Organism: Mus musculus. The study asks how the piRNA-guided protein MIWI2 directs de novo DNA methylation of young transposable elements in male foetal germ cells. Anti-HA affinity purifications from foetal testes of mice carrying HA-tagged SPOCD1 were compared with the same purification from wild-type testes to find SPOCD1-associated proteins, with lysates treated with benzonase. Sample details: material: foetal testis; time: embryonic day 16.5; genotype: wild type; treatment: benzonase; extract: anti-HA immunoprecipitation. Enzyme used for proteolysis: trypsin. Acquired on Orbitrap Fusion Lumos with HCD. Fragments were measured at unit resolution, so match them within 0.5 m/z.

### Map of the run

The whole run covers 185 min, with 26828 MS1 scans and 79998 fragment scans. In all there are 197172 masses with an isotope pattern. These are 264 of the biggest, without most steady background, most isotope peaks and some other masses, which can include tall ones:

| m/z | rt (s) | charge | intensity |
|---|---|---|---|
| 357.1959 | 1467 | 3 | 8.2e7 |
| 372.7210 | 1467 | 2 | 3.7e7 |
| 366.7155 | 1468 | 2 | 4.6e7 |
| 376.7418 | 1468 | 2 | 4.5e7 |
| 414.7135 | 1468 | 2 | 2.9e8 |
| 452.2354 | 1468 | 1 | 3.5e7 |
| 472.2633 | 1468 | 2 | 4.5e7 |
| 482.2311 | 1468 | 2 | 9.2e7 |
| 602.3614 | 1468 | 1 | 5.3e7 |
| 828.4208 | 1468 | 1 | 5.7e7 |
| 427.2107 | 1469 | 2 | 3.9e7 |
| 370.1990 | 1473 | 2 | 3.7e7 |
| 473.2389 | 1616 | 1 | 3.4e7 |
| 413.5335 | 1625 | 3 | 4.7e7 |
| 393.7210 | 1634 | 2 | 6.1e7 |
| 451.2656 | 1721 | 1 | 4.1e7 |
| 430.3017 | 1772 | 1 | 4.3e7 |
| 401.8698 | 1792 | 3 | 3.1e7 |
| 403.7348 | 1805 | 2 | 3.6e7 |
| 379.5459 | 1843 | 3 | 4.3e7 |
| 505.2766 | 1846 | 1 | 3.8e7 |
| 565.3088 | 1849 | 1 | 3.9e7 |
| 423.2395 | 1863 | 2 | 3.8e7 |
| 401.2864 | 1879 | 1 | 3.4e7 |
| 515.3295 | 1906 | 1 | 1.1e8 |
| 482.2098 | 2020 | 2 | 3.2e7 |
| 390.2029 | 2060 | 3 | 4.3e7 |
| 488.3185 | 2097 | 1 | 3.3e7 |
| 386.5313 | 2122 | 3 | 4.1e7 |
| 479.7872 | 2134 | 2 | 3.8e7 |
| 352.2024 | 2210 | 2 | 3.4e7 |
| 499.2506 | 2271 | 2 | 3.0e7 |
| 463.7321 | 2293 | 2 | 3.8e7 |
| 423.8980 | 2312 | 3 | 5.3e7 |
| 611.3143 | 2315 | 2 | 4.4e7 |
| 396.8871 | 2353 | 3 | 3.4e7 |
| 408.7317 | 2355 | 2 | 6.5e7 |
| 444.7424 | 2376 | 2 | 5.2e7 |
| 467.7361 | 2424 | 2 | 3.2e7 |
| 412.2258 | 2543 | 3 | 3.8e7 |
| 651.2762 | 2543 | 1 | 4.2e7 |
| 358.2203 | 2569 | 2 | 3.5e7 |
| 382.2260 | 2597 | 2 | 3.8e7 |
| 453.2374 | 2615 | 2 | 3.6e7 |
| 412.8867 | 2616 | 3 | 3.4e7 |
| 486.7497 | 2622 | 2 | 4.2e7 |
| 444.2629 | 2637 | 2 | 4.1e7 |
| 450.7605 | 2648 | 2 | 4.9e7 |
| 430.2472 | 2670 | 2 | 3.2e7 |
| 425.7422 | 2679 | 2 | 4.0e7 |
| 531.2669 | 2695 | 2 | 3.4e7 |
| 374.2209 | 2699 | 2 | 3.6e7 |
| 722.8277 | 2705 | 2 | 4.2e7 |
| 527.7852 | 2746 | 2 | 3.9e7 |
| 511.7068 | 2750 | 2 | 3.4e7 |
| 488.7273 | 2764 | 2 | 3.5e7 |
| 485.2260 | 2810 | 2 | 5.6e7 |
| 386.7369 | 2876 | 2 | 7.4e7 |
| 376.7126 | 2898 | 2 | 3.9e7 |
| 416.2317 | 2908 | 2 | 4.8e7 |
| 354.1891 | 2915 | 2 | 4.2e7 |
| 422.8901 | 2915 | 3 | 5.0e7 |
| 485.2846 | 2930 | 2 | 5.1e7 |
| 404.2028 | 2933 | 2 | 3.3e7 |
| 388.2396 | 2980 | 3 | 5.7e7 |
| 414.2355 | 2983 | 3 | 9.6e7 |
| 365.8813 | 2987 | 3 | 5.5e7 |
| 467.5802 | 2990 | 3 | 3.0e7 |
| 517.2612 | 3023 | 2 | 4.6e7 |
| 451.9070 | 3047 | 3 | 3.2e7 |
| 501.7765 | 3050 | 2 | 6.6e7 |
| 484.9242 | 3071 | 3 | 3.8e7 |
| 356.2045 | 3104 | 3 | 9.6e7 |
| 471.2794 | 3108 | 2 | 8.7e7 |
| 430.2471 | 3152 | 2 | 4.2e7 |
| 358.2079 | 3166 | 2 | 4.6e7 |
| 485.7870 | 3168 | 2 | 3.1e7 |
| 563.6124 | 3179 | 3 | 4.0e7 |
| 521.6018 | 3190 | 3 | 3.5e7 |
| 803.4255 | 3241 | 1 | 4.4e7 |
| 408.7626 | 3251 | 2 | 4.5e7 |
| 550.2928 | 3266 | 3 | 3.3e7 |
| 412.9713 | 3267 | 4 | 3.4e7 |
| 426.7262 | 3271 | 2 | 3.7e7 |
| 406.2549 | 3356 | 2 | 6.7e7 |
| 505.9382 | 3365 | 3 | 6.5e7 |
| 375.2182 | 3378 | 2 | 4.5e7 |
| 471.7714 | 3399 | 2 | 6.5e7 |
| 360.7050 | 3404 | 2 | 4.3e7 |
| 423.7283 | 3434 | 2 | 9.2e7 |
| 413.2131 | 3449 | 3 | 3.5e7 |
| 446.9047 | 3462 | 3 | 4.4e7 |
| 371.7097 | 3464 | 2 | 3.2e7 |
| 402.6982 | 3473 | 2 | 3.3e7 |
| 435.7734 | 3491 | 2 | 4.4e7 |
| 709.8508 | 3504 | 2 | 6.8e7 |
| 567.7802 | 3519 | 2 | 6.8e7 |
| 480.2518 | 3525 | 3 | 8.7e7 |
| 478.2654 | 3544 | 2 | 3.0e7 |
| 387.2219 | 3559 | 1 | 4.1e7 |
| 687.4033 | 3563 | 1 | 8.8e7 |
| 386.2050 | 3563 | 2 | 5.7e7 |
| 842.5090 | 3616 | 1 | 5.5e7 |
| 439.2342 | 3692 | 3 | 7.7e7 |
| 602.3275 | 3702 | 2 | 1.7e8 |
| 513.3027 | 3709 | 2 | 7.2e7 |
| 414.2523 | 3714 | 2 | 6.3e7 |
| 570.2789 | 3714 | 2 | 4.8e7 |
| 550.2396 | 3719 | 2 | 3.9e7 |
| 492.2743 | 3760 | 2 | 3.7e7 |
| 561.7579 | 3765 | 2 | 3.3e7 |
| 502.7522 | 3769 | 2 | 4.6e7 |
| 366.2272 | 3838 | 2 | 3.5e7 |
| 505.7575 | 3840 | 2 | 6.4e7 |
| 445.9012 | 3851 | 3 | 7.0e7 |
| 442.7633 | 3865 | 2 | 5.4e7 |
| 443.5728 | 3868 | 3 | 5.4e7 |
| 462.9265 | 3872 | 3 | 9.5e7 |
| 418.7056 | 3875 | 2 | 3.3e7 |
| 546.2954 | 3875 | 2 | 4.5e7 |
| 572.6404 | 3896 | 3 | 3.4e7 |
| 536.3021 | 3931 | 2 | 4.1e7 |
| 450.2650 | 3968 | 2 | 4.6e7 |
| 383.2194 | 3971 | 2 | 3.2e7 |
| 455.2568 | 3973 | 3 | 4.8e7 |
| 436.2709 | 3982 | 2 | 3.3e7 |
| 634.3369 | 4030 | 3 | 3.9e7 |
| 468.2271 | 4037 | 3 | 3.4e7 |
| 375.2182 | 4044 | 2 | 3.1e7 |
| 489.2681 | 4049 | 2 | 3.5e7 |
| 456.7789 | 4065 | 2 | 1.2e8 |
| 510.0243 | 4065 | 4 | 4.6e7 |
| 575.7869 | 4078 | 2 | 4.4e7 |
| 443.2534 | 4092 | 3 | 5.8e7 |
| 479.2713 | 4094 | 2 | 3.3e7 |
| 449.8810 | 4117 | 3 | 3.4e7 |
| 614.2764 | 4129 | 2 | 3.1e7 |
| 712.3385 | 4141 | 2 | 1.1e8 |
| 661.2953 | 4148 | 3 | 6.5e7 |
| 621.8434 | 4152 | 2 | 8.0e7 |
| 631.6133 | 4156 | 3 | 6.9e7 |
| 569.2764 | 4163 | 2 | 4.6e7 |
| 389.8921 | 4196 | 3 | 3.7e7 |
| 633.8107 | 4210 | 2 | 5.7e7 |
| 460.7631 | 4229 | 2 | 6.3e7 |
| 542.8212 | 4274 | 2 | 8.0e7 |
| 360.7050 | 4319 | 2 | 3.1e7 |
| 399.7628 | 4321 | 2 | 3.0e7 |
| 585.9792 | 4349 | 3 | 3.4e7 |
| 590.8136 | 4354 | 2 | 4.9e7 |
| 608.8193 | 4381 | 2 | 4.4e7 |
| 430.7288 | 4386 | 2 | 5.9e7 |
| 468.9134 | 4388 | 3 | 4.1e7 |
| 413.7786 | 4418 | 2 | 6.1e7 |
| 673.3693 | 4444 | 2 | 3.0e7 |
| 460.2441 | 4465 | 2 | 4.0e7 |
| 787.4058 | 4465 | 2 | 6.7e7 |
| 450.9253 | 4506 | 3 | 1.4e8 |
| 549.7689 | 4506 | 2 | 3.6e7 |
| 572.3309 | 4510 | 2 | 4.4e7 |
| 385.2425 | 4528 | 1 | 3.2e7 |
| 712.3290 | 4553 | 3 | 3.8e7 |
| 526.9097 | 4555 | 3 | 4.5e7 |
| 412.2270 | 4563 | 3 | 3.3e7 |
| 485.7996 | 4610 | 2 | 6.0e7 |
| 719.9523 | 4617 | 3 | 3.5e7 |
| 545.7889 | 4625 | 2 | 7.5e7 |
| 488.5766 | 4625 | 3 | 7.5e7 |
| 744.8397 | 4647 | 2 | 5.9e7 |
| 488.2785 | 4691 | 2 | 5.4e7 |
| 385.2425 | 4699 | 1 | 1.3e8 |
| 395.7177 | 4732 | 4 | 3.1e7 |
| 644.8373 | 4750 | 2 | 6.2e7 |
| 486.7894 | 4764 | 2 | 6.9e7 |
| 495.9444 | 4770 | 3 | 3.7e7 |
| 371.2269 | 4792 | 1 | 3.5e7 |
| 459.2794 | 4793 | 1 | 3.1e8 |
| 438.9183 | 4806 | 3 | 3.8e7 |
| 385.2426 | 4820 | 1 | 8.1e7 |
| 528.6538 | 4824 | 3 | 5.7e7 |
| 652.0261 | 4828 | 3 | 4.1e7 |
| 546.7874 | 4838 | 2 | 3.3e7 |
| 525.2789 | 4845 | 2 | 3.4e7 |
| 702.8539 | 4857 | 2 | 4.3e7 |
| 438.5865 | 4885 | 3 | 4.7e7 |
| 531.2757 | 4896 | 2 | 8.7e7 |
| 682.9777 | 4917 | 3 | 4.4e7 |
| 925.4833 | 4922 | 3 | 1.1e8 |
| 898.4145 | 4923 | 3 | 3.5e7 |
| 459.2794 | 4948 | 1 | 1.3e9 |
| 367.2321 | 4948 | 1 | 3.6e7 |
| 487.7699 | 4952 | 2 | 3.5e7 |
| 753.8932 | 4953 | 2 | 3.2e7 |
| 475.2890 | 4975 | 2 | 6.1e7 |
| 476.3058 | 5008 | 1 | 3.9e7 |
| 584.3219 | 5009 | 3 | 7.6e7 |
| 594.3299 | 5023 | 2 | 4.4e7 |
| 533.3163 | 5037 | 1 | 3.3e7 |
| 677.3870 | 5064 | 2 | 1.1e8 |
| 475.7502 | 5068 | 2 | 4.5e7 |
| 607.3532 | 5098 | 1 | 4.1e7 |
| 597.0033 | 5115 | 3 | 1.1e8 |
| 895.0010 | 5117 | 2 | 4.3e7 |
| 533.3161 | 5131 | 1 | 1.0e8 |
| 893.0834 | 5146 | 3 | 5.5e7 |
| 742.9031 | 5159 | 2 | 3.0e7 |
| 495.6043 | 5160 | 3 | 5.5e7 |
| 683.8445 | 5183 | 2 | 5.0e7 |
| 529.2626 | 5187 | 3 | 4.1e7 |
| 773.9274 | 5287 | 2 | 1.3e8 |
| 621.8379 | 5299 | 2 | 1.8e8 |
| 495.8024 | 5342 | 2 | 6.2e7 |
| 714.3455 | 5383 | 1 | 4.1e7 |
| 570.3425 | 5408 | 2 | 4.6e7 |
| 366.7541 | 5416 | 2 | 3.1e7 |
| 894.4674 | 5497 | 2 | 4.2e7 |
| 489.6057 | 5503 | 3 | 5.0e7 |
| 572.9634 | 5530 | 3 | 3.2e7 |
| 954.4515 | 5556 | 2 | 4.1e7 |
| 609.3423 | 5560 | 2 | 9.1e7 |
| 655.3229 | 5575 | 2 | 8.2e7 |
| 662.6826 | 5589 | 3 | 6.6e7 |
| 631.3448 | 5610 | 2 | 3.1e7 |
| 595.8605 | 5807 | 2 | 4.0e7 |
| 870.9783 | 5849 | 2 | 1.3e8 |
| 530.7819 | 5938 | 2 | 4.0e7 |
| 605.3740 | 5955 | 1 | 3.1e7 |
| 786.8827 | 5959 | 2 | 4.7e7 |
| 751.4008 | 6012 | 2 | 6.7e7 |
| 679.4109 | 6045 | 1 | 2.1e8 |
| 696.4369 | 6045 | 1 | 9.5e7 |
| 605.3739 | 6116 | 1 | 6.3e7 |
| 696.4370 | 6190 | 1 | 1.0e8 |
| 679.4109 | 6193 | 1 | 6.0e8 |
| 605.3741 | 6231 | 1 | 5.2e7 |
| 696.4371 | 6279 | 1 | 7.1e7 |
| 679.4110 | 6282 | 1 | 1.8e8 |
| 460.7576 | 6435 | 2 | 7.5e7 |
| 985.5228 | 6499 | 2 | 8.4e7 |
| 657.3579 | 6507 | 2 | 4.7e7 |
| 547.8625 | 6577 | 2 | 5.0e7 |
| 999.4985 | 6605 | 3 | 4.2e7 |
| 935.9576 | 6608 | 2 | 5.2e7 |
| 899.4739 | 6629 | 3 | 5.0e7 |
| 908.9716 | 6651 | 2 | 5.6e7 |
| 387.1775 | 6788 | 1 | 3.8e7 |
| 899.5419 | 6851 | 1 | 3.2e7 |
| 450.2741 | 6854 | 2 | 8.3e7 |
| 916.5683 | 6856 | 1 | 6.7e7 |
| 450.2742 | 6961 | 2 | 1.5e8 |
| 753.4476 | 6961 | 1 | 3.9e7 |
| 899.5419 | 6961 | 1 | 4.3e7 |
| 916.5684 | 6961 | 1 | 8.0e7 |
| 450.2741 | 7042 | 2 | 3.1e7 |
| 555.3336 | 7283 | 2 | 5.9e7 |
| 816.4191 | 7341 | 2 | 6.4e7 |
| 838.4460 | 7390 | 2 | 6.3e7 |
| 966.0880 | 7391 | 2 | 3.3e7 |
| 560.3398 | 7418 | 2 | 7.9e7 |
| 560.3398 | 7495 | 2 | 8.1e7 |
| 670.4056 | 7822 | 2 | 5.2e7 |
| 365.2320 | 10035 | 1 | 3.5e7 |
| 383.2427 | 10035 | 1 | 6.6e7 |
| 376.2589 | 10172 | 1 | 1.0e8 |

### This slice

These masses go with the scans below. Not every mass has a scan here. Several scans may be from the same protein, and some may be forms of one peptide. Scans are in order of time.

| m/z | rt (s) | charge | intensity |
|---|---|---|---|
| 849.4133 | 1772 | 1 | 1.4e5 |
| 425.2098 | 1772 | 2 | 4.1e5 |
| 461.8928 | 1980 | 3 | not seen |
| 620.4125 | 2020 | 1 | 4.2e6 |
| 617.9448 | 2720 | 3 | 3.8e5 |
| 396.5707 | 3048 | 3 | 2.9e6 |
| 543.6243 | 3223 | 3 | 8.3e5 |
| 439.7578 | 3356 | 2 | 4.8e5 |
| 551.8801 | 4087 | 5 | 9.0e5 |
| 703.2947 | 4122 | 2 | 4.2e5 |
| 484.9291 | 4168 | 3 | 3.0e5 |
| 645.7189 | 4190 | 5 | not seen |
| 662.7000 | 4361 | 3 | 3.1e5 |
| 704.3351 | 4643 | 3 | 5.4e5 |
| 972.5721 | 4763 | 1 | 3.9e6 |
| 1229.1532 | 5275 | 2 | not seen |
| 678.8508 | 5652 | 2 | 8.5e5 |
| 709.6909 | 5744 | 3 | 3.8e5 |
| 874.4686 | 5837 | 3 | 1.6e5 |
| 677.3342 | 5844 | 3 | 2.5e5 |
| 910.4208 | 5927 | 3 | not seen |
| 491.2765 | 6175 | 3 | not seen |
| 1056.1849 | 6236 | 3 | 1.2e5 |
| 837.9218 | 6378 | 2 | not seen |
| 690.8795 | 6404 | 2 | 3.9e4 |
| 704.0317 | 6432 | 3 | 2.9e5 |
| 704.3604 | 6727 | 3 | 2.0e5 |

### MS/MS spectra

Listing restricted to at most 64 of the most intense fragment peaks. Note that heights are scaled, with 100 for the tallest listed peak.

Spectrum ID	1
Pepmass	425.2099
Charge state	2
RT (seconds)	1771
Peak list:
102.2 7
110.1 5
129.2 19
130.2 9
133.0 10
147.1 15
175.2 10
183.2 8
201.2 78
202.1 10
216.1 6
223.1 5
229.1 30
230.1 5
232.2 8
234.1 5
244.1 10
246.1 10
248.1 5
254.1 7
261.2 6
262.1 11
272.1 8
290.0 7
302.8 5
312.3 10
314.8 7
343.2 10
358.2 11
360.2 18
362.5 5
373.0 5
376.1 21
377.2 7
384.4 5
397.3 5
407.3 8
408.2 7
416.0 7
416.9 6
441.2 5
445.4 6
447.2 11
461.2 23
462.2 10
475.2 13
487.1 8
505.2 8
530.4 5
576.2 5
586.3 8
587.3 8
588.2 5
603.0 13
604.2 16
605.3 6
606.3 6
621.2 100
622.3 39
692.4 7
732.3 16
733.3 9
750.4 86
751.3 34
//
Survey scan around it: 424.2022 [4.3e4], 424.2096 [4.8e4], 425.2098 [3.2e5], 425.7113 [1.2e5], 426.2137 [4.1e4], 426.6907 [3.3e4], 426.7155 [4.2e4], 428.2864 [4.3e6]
First choice: VEC[+57.0215]TNVK
Estimated confidence: confident, 99%
Alternatives: none found
Interpreted peaks: 129.2 (y1-H2O), 147.1 (y1), 201.2 (a2), 229.1 (b2), 246.1 (y2), 343.2 (y3-NH3), 360.2 (y3), 376.1 (y6^2), 461.2 (y4), 586.3 (b5-H2O), 604.2 (b5), 605.3 (b5 13C), 621.2 (y5), 622.3 (y5 13C), 732.3 (y6-H2O), 750.4 (y6), 751.3 (y6 13C)

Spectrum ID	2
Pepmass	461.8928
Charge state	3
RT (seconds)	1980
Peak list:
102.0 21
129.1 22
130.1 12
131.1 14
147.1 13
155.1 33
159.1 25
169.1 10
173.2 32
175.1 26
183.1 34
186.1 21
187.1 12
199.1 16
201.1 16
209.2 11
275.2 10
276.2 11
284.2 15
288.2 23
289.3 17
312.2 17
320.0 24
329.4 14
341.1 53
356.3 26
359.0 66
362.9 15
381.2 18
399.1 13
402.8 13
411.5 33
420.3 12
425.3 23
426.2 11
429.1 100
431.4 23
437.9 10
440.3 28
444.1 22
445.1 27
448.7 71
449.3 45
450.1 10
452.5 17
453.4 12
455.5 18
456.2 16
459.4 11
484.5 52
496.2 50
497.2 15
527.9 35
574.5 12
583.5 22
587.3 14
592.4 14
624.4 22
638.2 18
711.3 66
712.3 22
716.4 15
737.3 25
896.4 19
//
First choice: EAESAGQSQAHLR
Estimated confidence: confident, 99%
Alternatives: none found
Interpreted peaks: 102.0 (a1), 173.2 (a2), 175.1 (y1), 183.1 (b2-H2O), 201.1 (b2), 288.2 (y2), 356.3 (y6^2), 399.1 (b4-H2O), 420.3 (y7^2), 425.3 (y3), 448.7 (y8^2), 456.2 (prec-H2O^3), 484.5 (y9^2), 496.2 (y4), 497.2 (y4 13C), 527.9 (y10^2), 592.4 (y11^2), 624.4 (y5), 711.3 (y6), 712.3 (y6 13C), 896.4 (y8)

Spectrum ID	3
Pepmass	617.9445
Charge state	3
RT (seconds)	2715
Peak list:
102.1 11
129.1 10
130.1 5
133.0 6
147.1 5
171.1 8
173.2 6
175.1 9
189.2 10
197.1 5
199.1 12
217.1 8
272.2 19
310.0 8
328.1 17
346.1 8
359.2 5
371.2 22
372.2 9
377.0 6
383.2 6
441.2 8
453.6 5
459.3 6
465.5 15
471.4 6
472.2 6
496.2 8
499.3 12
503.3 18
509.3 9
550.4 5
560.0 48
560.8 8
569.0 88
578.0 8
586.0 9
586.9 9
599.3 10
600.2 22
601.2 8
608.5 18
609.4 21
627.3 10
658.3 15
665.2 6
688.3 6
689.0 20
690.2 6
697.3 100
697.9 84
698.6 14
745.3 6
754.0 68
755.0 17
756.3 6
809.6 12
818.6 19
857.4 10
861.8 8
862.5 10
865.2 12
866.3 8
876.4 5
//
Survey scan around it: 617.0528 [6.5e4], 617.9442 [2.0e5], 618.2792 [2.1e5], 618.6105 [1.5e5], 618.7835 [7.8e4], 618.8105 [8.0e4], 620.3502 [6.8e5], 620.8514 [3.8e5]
First choice: ESELC[+57.0215]DTC[+57.0215]TEKQPVR
Estimated confidence: confident, 99%
Alternatives: none found
Interpreted peaks: 102.1 (a1), 175.1 (y1), 189.2 (a2), 217.1 (b2), 328.1 (b3-H2O), 346.1 (b3), 371.2 (y3), 441.2 (b4-H2O), 459.3 (b4), 465.5 (y11^3), 499.3 (y4), 509.3 (y8^2), 560.0 (y9^2), 569.0 (y14-H2O^3), 609.4 (y5-H2O), 627.3 (y5), 688.3 (y11-H2O^2), 697.3 (y11^2), 754.0 (y12^2), 756.3 (y6), 818.6 (y13^2), 857.4 (y7), 861.8 (y14^2)

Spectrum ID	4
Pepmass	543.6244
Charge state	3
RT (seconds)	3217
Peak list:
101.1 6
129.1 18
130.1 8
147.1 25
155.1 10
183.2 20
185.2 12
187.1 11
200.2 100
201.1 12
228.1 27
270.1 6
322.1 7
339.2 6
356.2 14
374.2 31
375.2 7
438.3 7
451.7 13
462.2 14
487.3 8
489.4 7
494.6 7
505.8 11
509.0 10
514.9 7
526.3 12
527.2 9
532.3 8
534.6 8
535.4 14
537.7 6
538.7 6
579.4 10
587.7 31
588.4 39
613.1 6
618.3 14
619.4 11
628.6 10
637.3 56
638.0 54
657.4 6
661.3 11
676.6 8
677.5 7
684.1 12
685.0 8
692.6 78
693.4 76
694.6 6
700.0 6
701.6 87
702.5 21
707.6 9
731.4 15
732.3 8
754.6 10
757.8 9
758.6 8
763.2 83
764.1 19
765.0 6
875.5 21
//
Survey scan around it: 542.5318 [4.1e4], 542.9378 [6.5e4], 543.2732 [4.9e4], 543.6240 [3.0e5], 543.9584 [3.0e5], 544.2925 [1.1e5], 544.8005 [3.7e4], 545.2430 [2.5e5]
First choice: NLQVSNNKIEDAGVK
Estimated confidence: confident, 99%
Alternatives: none found
Interpreted peaks: 129.1 (y1-H2O), 147.1 (y1), 200.2 (a2), 339.2 (b3-NH3), 356.2 (b3), 374.2 (y4), 375.2 (y4 13C), 438.3 (b4-NH3), 487.3 (y9^2), 489.4 (y5), 535.4 (y10-H2O^2), 537.7 (prec-H2O^3), 587.7 (y11^2), 618.3 (y6), 628.6 (b11^2 or y12-H2O^2), 637.3 (y12^2), 692.6 (b13^2), 701.6 (y13^2), 731.4 (y7), 732.3 (y7 13C), 757.8 (y14^2)

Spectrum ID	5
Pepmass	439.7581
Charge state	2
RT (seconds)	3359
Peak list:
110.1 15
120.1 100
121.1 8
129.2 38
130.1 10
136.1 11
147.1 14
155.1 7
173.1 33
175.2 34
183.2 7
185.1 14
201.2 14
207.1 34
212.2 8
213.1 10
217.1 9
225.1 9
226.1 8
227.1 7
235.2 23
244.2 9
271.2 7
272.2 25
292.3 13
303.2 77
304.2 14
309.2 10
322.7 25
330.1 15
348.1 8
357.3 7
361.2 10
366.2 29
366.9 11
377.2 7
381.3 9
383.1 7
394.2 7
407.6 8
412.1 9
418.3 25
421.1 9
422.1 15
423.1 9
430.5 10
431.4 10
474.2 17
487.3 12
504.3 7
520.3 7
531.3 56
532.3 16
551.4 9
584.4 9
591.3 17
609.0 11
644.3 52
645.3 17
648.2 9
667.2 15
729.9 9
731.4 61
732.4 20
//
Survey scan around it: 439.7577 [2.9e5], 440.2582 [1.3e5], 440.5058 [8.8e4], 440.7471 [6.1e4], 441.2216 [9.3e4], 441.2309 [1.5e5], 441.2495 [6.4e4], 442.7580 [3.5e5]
First choice: FSILDKR
Estimated confidence: confident, 99%
Alternatives: none found
Interpreted peaks: 175.2 (y1), 207.1 (a2), 217.1 (b2-H2O), 235.2 (b2), 303.2 (y2), 322.7 (y5^2), 330.1 (b3-H2O), 348.1 (b3), 357.3 (y6-H2O^2), 366.2 (y6^2), 418.3 (y3), 531.3 (y4), 532.3 (y4 13C), 644.3 (y5), 645.3 (y5 13C), 731.4 (y6), 732.4 (y6 13C)

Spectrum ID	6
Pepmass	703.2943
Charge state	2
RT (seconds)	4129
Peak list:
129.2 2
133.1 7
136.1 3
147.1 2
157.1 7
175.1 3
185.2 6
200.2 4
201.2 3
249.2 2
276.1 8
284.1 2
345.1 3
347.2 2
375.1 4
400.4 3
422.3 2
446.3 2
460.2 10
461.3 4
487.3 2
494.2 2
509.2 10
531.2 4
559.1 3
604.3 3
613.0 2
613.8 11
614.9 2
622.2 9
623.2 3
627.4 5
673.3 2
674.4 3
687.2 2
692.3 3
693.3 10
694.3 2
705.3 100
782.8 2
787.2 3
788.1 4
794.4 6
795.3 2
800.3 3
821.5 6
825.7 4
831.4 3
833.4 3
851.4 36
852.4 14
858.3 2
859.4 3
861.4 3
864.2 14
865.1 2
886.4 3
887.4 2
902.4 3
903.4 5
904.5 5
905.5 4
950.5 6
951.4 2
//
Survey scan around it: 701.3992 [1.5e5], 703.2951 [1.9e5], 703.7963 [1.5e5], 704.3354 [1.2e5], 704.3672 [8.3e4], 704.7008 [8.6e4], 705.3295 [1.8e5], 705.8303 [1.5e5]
First choice: unknown

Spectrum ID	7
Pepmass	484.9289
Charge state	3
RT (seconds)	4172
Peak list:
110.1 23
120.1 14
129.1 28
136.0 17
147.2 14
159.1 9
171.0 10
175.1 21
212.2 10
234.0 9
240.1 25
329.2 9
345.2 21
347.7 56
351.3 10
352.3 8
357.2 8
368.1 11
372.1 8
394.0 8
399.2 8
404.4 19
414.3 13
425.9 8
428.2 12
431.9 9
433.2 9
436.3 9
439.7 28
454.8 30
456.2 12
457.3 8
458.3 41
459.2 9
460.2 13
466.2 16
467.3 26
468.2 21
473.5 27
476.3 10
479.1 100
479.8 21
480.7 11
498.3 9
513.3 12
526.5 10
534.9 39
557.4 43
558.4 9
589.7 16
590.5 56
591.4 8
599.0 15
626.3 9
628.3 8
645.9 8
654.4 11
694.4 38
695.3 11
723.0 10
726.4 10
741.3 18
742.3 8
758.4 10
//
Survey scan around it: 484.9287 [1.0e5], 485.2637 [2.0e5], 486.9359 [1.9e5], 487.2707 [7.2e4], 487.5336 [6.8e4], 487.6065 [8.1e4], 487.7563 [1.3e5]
First choice: QQQC[+57.0215]TLHVLGLR
Estimated confidence: confident, 99%
Alternatives: none found
Interpreted peaks: 110.1 (imm H), 175.1 (y1), 240.1 (b2-NH3), 345.2 (y3), 347.7 (y6^2), 357.2 (a3 or y9^3), 368.1 (b3-NH3), 404.4 (y7^2), 454.8 (y8^2), 458.3 (y4), 459.2 (y4 13C), 479.1 (prec-H2O^3), 498.3 (b8^2), 534.9 (y9^2), 557.4 (y5), 558.4 (y5 13C), 599.0 (y10^2), 694.4 (y6), 695.3 (y6 13C), 741.3 (b6-H2O), 742.3 (b6-H2O 13C)

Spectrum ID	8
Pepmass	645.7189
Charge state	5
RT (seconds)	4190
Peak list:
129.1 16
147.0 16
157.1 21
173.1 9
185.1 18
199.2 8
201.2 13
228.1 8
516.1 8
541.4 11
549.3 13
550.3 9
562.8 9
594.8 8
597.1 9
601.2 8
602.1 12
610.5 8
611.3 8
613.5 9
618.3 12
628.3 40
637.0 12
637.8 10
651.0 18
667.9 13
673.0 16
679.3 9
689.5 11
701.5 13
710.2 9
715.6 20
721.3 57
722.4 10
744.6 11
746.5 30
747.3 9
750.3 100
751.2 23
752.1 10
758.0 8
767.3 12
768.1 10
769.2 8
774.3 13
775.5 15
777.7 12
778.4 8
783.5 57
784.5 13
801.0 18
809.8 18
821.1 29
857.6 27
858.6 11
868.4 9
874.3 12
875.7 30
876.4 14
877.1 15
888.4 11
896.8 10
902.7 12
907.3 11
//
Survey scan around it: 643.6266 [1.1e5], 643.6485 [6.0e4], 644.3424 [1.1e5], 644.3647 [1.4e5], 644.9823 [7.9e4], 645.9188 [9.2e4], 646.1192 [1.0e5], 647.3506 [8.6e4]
First choice: LSTGC[+57.0215]SGTLVSPNHVLTAAHC[+57.0215]VHDGKDYVK picked at isotope +1
Estimated confidence: fairly confident, 90%
Alternatives: none found
Interpreted peaks: 129.1 (y1-H2O), 147.0 (y1), 173.1 (a2), 201.2 (b2), 228.1 (y2-H2O), 721.3 (y19^3), 750.3 (y20^3 or y13^2), 783.5 (y21^3), 801.0 (y14^2 or b23^3), 857.6 (y15^2), 907.3 (y16^2)

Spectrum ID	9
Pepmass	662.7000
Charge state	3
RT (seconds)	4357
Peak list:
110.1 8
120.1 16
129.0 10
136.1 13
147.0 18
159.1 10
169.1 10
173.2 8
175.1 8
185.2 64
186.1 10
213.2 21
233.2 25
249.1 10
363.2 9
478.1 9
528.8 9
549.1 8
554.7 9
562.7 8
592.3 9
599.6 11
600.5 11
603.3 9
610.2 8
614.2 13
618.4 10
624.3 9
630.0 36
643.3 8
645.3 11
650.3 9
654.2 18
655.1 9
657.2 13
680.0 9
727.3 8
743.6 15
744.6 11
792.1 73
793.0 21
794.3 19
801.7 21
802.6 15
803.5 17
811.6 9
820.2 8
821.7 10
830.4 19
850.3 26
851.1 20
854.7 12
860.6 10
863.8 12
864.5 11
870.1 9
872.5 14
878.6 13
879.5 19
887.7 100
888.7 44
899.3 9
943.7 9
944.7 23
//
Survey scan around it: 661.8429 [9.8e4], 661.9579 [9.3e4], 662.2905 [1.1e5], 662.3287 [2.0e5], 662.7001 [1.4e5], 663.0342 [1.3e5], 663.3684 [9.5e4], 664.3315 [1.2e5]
First choice: VLN[+0.9840]GNQQVVETSLKQTVK
Estimated confidence: tentative, 50%
Alternatives: VLNGN[+0.9840]QQVVETSLKQTVK, doubtful, 35%; VLNGNQ[+0.9840]QVVETSLKQTVK, doubtful, 10%
Interpreted peaks for the leading candidate: 147.0 (y1), 185.2 (a2), 213.2 (b2), 592.3 (b11^2 or y16^3), 603.3 (y5), 630.0 (y17^3), 801.7 (y14^2), 803.5 (y7), 887.7 (y16^2)

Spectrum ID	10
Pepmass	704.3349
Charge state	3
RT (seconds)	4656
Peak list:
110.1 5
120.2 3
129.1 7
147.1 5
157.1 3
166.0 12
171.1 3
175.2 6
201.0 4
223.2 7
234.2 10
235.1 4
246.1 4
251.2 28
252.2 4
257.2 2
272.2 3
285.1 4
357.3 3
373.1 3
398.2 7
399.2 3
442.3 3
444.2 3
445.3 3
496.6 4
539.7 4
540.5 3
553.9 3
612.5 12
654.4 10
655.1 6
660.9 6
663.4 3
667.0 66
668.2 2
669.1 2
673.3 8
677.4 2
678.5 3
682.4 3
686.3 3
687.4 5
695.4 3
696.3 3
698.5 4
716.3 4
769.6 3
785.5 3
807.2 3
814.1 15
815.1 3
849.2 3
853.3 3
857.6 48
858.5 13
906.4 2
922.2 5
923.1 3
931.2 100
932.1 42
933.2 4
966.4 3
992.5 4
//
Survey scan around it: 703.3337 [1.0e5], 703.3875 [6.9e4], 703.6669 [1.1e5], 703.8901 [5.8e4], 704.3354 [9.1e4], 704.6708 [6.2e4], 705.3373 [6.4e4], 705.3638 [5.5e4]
First choice: IHFSGFDNDRDEQLVYR
Estimated confidence: confident, 99%
Alternatives: none found
Interpreted peaks: 110.1 (imm H), 120.2 (imm F), 175.2 (y1), 223.2 (a2), 234.2 (b4-H2O^2 or b2-NH3), 251.2 (b2), 398.2 (b3), 654.4 (y10^2), 667.0 (y16^3), 678.5 (y5), 785.5 (y12^2), 814.1 (y13^2), 857.6 (y14^2), 931.2 (y15^2)

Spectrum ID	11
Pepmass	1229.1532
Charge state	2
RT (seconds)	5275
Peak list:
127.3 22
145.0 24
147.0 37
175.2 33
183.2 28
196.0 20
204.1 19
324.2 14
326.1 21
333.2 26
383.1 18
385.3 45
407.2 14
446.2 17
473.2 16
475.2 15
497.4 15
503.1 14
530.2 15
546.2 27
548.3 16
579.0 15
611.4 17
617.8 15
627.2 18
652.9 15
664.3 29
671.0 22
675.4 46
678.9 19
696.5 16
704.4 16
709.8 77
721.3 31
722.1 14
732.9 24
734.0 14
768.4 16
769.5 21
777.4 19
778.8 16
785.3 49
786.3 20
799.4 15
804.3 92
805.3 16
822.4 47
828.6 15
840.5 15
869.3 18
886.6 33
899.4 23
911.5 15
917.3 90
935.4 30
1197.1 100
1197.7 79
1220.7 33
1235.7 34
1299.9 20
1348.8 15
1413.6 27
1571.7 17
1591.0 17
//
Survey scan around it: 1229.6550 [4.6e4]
First choice: KGDSSAEELKLATQLTGPVM[+15.9949]PIR
Estimated confidence: fairly confident, 90%
Alternatives: none found
Interpreted peaks: 175.2 (y1), 385.3 (y3), 475.2 (b5), 546.2 (b6), 675.4 (b7), 768.4 (y7-NH3), 785.3 (y7), 804.3 (b8), 805.3 (b8 13C), 886.6 (y8), 899.4 (b9-H2O), 917.3 (b9), 1299.9 (y12), 1571.7 (b15)

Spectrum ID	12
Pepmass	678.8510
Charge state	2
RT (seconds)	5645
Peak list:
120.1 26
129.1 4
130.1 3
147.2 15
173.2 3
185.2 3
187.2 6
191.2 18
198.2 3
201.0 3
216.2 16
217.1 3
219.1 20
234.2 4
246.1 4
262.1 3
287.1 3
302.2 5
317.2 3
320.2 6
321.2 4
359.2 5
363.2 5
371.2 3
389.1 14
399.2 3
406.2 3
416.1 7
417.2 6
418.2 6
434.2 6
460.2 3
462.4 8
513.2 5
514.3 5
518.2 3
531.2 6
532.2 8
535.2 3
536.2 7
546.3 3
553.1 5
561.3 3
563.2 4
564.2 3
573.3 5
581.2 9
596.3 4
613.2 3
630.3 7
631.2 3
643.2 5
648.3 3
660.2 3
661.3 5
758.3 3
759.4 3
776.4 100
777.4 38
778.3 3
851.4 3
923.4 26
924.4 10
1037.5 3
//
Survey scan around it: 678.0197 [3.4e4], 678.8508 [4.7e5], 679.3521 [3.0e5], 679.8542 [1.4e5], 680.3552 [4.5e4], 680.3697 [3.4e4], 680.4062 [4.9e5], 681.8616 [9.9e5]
First choice: FATNFPFNTAVK
Estimated confidence: confident, 99%
Alternatives: none found
Interpreted peaks: 129.1 (y1-H2O), 147.2 (y1), 191.2 (a2), 201.0 (b2-H2O), 219.1 (b2), 246.1 (y2), 302.2 (b3-H2O), 317.2 (y3), 320.2 (b3), 389.1 (y7^2), 406.2 (a4), 416.1 (b4-H2O), 418.2 (y4), 434.2 (b4), 462.4 (y8^2), 532.2 (y5), 563.2 (b5-H2O), 581.2 (b5), 660.2 (b6-H2O), 758.3 (y7-H2O), 776.4 (y7), 777.4 (y7 13C), 923.4 (y8), 924.4 (y8 13C), 1037.5 (y9)

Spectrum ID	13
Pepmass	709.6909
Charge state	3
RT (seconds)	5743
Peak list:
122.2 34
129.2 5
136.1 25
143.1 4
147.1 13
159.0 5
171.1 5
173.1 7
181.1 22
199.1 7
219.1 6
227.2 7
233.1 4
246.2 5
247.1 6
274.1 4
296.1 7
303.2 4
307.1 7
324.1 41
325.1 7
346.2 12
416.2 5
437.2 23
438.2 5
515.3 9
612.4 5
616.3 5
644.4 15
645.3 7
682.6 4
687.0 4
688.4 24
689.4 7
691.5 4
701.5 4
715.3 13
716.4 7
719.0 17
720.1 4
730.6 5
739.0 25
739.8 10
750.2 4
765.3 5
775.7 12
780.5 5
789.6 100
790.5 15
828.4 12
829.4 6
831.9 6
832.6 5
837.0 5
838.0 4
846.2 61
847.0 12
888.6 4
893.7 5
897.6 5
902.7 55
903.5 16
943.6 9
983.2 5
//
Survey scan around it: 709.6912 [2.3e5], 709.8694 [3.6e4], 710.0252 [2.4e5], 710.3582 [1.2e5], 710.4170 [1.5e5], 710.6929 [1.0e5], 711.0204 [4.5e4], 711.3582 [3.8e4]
First choice: YC[+57.0215]LITTSGC[+57.0215]QDLAEVLRK
Estimated confidence: confident, 99%
Alternatives: none found
Interpreted peaks: 136.1 (imm Y), 147.1 (y1), 296.1 (a2), 303.2 (y2), 324.1 (b2), 416.2 (y3), 437.2 (b3), 438.2 (b3 13C), 515.3 (y4), 616.3 (y10^2), 644.4 (y5), 645.3 (y5 13C), 688.4 (y12^2), 715.3 (y6), 716.4 (y6 13C), 739.0 (y13^2), 789.6 (y14^2), 828.4 (y7), 829.4 (y7 13C), 846.2 (y15^2), 902.7 (y16^2), 943.6 (y8)

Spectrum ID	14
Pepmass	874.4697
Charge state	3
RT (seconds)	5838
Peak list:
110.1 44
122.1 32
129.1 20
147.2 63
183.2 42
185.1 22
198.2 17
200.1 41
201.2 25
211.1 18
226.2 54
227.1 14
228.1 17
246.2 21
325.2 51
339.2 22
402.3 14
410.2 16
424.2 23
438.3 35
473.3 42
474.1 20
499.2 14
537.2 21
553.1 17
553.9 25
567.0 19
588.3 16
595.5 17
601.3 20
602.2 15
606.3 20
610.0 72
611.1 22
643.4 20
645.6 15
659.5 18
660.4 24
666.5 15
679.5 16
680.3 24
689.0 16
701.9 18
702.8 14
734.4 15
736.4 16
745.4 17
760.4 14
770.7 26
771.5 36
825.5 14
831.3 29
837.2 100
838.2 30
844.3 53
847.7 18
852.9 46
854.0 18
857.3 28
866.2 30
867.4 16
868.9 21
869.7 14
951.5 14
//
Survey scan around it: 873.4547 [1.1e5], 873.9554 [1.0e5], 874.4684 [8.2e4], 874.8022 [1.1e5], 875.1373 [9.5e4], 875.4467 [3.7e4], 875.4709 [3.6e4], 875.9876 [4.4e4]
First choice: IPQVVSENTIHLASPTFQADAGVVK
Estimated confidence: confident, 99%
Alternatives: none found
Interpreted peaks: 110.1 (imm H), 129.1 (y1-H2O), 147.2 (y1), 183.2 (a2), 211.1 (b2), 246.2 (y2), 339.2 (b3), 402.3 (y4), 438.3 (b4), 473.3 (y5), 537.2 (b5), 567.0 (y11^2), 588.3 (y6), 610.0 (b11^2), 659.5 (y7), 666.5 (b12^2), 701.9 (b13^2), 736.4 (b7-NH3 or b14-H2O^2), 745.4 (b14^2), 837.2 (y24^3), 844.3 (b16^2), 951.5 (b9-NH3)

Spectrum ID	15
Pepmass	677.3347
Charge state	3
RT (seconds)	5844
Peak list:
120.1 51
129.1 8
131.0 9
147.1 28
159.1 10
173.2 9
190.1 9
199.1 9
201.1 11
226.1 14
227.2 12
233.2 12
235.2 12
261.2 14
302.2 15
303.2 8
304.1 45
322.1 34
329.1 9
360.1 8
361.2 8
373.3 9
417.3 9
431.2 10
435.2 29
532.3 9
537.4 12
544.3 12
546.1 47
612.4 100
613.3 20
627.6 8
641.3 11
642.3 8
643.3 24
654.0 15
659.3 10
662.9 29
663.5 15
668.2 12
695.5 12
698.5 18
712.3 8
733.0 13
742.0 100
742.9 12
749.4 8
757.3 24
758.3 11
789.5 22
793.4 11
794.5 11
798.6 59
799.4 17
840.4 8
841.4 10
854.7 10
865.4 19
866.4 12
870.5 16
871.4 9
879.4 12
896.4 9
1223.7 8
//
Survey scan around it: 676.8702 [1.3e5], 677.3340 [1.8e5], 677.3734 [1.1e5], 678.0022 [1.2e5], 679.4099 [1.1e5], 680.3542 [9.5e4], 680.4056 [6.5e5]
First choice: SSFLISATPETFEKMEGR
Estimated confidence: confident, 99%
Alternatives: none found
Interpreted peaks: 120.1 (imm F), 147.1 (a2), 304.1 (b3-H2O), 322.1 (b3), 417.3 (b4-H2O), 435.2 (b4), 612.4 (y10^2), 641.3 (b12^2), 662.9 (y11^2), 698.5 (y12^2), 742.0 (y13^2), 749.4 (y6), 789.5 (b8-H2O or y14-H2O^2), 798.6 (y14^2), 879.4 (y7-NH3), 896.4 (y7), 1223.7 (y10)

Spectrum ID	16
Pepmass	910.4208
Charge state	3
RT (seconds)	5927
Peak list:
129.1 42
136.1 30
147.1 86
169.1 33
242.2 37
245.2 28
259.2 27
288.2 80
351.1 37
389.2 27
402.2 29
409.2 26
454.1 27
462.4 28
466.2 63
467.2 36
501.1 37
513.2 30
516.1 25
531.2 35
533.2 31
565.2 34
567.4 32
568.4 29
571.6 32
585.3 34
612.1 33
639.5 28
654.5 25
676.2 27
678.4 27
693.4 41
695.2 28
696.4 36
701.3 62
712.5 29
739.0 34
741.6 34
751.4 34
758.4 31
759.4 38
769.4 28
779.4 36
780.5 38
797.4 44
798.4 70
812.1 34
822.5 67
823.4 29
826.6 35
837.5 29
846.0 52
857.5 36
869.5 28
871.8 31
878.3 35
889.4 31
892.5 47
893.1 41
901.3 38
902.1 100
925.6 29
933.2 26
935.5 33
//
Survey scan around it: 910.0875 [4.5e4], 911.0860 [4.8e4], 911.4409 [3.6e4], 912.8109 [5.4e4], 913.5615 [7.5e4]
First choice: QLYQC[+57.0215]LETISGNEELQEQVDGM[+15.9949]K picked at isotope +1
Estimated confidence: fairly confident, 90%
Alternatives: none found
Interpreted peaks: 129.1 (y1-H2O), 136.1 (imm Y), 147.1 (y1), 242.2 (b2), 351.1 (y3), 466.2 (y4), 533.2 (b4), 565.2 (y5), 676.2 (b5-NH3 or y6-NH3), 693.4 (y6 or b5), 822.5 (y7), 823.4 (y7 13C), 935.5 (b7)

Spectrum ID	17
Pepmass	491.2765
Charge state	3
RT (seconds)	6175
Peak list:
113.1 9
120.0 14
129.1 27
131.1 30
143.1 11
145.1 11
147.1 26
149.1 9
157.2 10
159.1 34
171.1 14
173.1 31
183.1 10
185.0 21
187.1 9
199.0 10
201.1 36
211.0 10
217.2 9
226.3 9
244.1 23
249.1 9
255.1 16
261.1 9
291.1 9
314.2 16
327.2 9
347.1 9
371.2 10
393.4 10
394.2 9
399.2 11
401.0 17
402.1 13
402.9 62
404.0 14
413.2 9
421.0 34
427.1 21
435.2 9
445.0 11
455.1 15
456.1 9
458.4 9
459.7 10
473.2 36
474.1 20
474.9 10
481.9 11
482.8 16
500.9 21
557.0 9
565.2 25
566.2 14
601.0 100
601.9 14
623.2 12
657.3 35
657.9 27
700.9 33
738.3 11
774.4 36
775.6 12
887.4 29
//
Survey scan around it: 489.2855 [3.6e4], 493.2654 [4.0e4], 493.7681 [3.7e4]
First choice: ASLAELISKEWPK
Estimated confidence: confident, 99%
Alternatives: none found
Interpreted peaks: 129.1 (y1-H2O), 131.1 (a2), 147.1 (y1), 244.1 (y2), 393.4 (b8^2), 413.2 (y3-NH3), 500.9 (y8^2), 565.2 (y9^2), 601.0 (y10^2), 657.3 (y11^2), 700.9 (y12^2), 774.4 (y6), 775.6 (y6 13C), 887.4 (y7)

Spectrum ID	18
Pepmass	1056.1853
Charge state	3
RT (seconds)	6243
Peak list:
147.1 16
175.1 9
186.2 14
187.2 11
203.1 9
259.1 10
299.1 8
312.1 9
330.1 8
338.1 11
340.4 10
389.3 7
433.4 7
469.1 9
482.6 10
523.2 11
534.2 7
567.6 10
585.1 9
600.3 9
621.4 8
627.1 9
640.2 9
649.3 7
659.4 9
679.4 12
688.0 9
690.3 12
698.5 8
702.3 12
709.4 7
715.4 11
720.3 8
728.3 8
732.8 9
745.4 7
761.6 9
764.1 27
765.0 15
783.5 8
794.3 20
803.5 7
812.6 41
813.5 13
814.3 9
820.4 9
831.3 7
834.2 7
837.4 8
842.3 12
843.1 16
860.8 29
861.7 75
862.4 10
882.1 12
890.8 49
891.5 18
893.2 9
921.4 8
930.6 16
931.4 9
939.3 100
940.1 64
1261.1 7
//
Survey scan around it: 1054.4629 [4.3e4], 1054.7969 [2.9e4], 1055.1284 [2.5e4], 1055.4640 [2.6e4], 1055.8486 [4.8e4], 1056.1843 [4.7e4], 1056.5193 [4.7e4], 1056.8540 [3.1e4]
First choice: GGGGSGGGGTQGAEEEPPPPLQAVLVADSFNRR picked at isotope +2
Estimated confidence: fairly confident, 90%
Alternatives: none found
Interpreted peaks: 175.1 (y1), 340.4 (y5^2), 433.4 (y7^2), 469.1 (b8-H2O), 679.4 (y5), 732.8 (b18-H2O^2), 794.3 (y6), 890.8 (y16^2), 939.3 (y17^2)

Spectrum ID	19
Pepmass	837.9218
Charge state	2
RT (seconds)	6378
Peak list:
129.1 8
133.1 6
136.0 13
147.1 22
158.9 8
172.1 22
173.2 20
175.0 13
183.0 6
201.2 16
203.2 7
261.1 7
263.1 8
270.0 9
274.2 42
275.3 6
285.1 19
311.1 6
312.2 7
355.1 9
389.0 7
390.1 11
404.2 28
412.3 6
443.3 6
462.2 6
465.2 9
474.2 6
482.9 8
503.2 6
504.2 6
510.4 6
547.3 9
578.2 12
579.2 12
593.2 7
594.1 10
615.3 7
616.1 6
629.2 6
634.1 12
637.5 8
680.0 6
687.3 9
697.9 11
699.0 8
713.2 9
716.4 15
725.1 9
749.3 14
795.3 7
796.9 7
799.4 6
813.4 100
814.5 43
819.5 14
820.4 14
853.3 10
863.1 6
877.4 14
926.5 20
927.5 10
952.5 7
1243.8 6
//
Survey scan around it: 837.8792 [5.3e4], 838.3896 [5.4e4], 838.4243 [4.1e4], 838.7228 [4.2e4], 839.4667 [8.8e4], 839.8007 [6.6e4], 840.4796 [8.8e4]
First choice: NGIM[+15.9949]DSDIPTLLDVR
Estimated confidence: confident, 99%
Alternatives: none found
Interpreted peaks: 172.1 (b2), 175.0 (y1), 274.2 (y2), 285.1 (b3), 389.0 (y3), 404.2 (a4), 547.3 (b5), 615.3 (y5), 634.1 (b6), 716.4 (y6), 749.3 (b7), 813.4 (y7), 814.5 (y7 13C), 926.5 (y8), 927.5 (y8 13C)

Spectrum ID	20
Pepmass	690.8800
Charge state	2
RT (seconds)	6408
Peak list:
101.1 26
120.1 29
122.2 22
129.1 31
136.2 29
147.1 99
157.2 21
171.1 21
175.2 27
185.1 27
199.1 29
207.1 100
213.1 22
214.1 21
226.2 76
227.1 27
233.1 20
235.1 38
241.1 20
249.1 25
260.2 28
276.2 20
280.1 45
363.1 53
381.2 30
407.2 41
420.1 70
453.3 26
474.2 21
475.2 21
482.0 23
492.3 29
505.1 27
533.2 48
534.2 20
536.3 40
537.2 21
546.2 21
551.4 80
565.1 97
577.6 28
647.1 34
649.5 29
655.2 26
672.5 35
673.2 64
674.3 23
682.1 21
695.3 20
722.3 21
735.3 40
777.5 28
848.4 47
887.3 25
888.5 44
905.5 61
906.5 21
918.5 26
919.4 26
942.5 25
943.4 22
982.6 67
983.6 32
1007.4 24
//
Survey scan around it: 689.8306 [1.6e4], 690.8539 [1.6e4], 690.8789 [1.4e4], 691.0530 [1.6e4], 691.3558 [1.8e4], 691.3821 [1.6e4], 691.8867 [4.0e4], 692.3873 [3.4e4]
First choice: SFQLQQIEFLK
Estimated confidence: confident, 99%
Alternatives: none found
Interpreted peaks: 120.1 (imm F), 129.1 (y1-H2O), 147.1 (y1), 207.1 (a2), 235.1 (b2), 260.2 (y2), 363.1 (b3), 407.2 (y3), 453.3 (y7^2), 536.3 (y4), 649.5 (y5), 682.1 (prec-H2O^2), 777.5 (y6), 905.5 (y7), 906.5 (y7 13C)

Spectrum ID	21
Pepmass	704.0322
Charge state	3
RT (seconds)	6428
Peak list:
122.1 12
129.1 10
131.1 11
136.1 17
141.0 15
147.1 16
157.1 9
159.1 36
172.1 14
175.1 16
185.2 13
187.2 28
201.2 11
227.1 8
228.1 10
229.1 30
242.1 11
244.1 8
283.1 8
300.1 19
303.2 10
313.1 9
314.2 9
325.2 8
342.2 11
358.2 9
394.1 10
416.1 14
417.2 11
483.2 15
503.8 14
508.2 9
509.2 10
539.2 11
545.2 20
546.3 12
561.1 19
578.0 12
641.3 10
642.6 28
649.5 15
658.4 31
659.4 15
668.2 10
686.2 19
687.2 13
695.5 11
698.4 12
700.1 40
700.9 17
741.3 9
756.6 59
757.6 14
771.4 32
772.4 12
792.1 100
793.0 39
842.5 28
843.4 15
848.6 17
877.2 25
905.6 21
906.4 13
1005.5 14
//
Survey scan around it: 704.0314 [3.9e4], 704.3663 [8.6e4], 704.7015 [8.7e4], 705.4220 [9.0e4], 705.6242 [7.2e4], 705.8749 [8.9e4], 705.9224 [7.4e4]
First choice: GENGGLALDYDYALLELKR
Estimated confidence: confident, 99%
Alternatives: none found
Interpreted peaks: 136.1 (imm Y), 157.1 (y1-H2O), 159.1 (a2), 175.1 (y1), 187.2 (b2), 283.1 (b3-H2O), 303.2 (y2), 358.2 (b4), 416.1 (y3), 545.2 (y4), 561.1 (y9^2), 641.3 (y5-NH3), 642.6 (y10^2), 658.4 (y5), 659.4 (y5 13C), 700.1 (y11^2), 756.6 (y12^2), 771.4 (y6), 772.4 (y6 13C), 792.1 (y13^2), 842.5 (y7), 843.4 (y7 13C), 848.6 (y14^2), 877.2 (y15^2), 905.6 (y16^2), 1005.5 (y8)

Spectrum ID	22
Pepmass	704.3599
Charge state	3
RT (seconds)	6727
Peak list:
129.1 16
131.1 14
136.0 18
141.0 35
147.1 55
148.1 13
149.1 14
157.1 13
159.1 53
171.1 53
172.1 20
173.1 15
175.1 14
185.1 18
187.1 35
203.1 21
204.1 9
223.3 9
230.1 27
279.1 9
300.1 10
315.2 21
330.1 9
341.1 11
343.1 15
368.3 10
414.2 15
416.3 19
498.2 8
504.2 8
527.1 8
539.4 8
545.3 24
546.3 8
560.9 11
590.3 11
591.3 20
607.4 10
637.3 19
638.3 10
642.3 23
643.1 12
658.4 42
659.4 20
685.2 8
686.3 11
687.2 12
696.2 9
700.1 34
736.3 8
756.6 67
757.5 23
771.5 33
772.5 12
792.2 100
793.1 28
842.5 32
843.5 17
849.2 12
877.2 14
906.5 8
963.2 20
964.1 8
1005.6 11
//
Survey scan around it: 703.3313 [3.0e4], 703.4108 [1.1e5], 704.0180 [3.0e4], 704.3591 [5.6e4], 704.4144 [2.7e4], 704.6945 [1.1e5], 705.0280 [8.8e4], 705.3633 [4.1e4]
Compared with scan 21, this peptide measures about 0.98 Da heavier. The peaks in common include that scan's y6, y7, y8, y9^2, y11^2, y12^2, y13^2 and y15^2.
First choice: GEN[+0.9840]GGLALDYDYALLELKR
Estimated confidence: fairly confident, 90%
Alternatives: none found
Interpreted peaks: 136.0 (imm Y), 157.1 (y1-H2O), 159.1 (a2), 175.1 (y1), 187.1 (b2), 341.1 (b4-H2O), 416.3 (y3), 504.2 (y12^3), 545.3 (y4), 546.3 (y4 13C), 560.9 (y9^2), 658.4 (y5), 659.4 (y5 13C), 700.1 (y11^2), 756.6 (y12^2), 771.5 (y6), 772.5 (y6 13C), 792.2 (y13^2), 842.5 (y7), 843.5 (y7 13C), 877.2 (y15^2), 963.2 (y17^2), 1005.6 (y8)

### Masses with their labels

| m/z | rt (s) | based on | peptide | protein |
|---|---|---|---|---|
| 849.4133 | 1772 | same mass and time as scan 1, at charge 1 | VEC[+57.0215]TNVK | Nlrp4c |
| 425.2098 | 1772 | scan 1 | VEC[+57.0215]TNVK | Nlrp4c |
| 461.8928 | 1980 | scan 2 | EAESAGQSQAHLR | Prss35 |
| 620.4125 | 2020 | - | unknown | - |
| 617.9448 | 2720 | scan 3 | ESELC[+57.0215]DTC[+57.0215]TEKQPVR | Nlrp4c |
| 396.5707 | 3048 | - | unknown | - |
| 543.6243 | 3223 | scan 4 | NLQVSNNKIEDAGVK | Nlrp4c |
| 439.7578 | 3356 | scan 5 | FSILDKR | Prss35 |
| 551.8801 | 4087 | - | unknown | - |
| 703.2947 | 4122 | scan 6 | unknown | - |
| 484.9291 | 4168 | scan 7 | QQQC[+57.0215]TLHVLGLR | Nlrp4c |
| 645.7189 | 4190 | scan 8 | LSTGC[+57.0215]SGTLVSPNHVLTAAHC[+57.0215]VHDGKDYVK picked at isotope +1 | Prss35 |
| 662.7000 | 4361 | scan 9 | VLN[+0.9840]GNQQVVETSLKQTVK (site uncertain) | Nufip2 |
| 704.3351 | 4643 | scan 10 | IHFSGFDNDRDEQLVYR | Prss35 |
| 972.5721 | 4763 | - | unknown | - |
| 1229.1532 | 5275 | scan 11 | KGDSSAEELKLATQLTGPVM[+15.9949]PIR | Rpl13 |
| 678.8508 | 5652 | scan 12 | FATNFPFNTAVK | Prss35 |
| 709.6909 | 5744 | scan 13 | YC[+57.0215]LITTSGC[+57.0215]QDLAEVLRK | Nlrp4c |
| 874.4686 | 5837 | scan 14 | IPQVVSENTIHLASPTFQADAGVVK | Prss35 |
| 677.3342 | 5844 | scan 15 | SSFLISATPETFEKMEGR | Nlrp4c |
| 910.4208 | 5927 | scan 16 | QLYQC[+57.0215]LETISGNEELQEQVDGM[+15.9949]K picked at isotope +1 | Nlrp4c |
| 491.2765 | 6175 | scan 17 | ASLAELISKEWPK | Nlrp4c |
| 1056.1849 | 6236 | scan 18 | GGGGSGGGGTQGAEEEPPPPLQAVLVADSFNRR picked at isotope +2 | Eif2b5 |
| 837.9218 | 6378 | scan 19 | NGIM[+15.9949]DSDIPTLLDVR | Nlrp4c |
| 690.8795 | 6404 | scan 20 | SFQLQQIEFLK | Adar |
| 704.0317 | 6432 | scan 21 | GENGGLALDYDYALLELKR | Prss35 |
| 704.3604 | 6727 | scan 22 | GEN[+0.9840]GGLALDYDYALLELKR | Prss35 |

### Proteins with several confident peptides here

- Scans 1, 3, 4, 7, 13, 15, 16, 17 and 19: 9 peptides of NACHT, LRR and PYD domains-containing protein 4C (Nlrp4c, Q3TKR3). These scans cover residues 198-210, 243-257, 272-296, 421-435, 528-550, 841-858, 864-878 and 943-954 of its 982 residues.
- Scans 2, 5, 8, 10, 12, 14, 21 and 22: 7 peptides of Inactive serine protease 35 (Prss35, Q8C0F9). These scans cover residues 34-58, 131-179, 209-221, 262-280 and 303-319 of its 409 residues.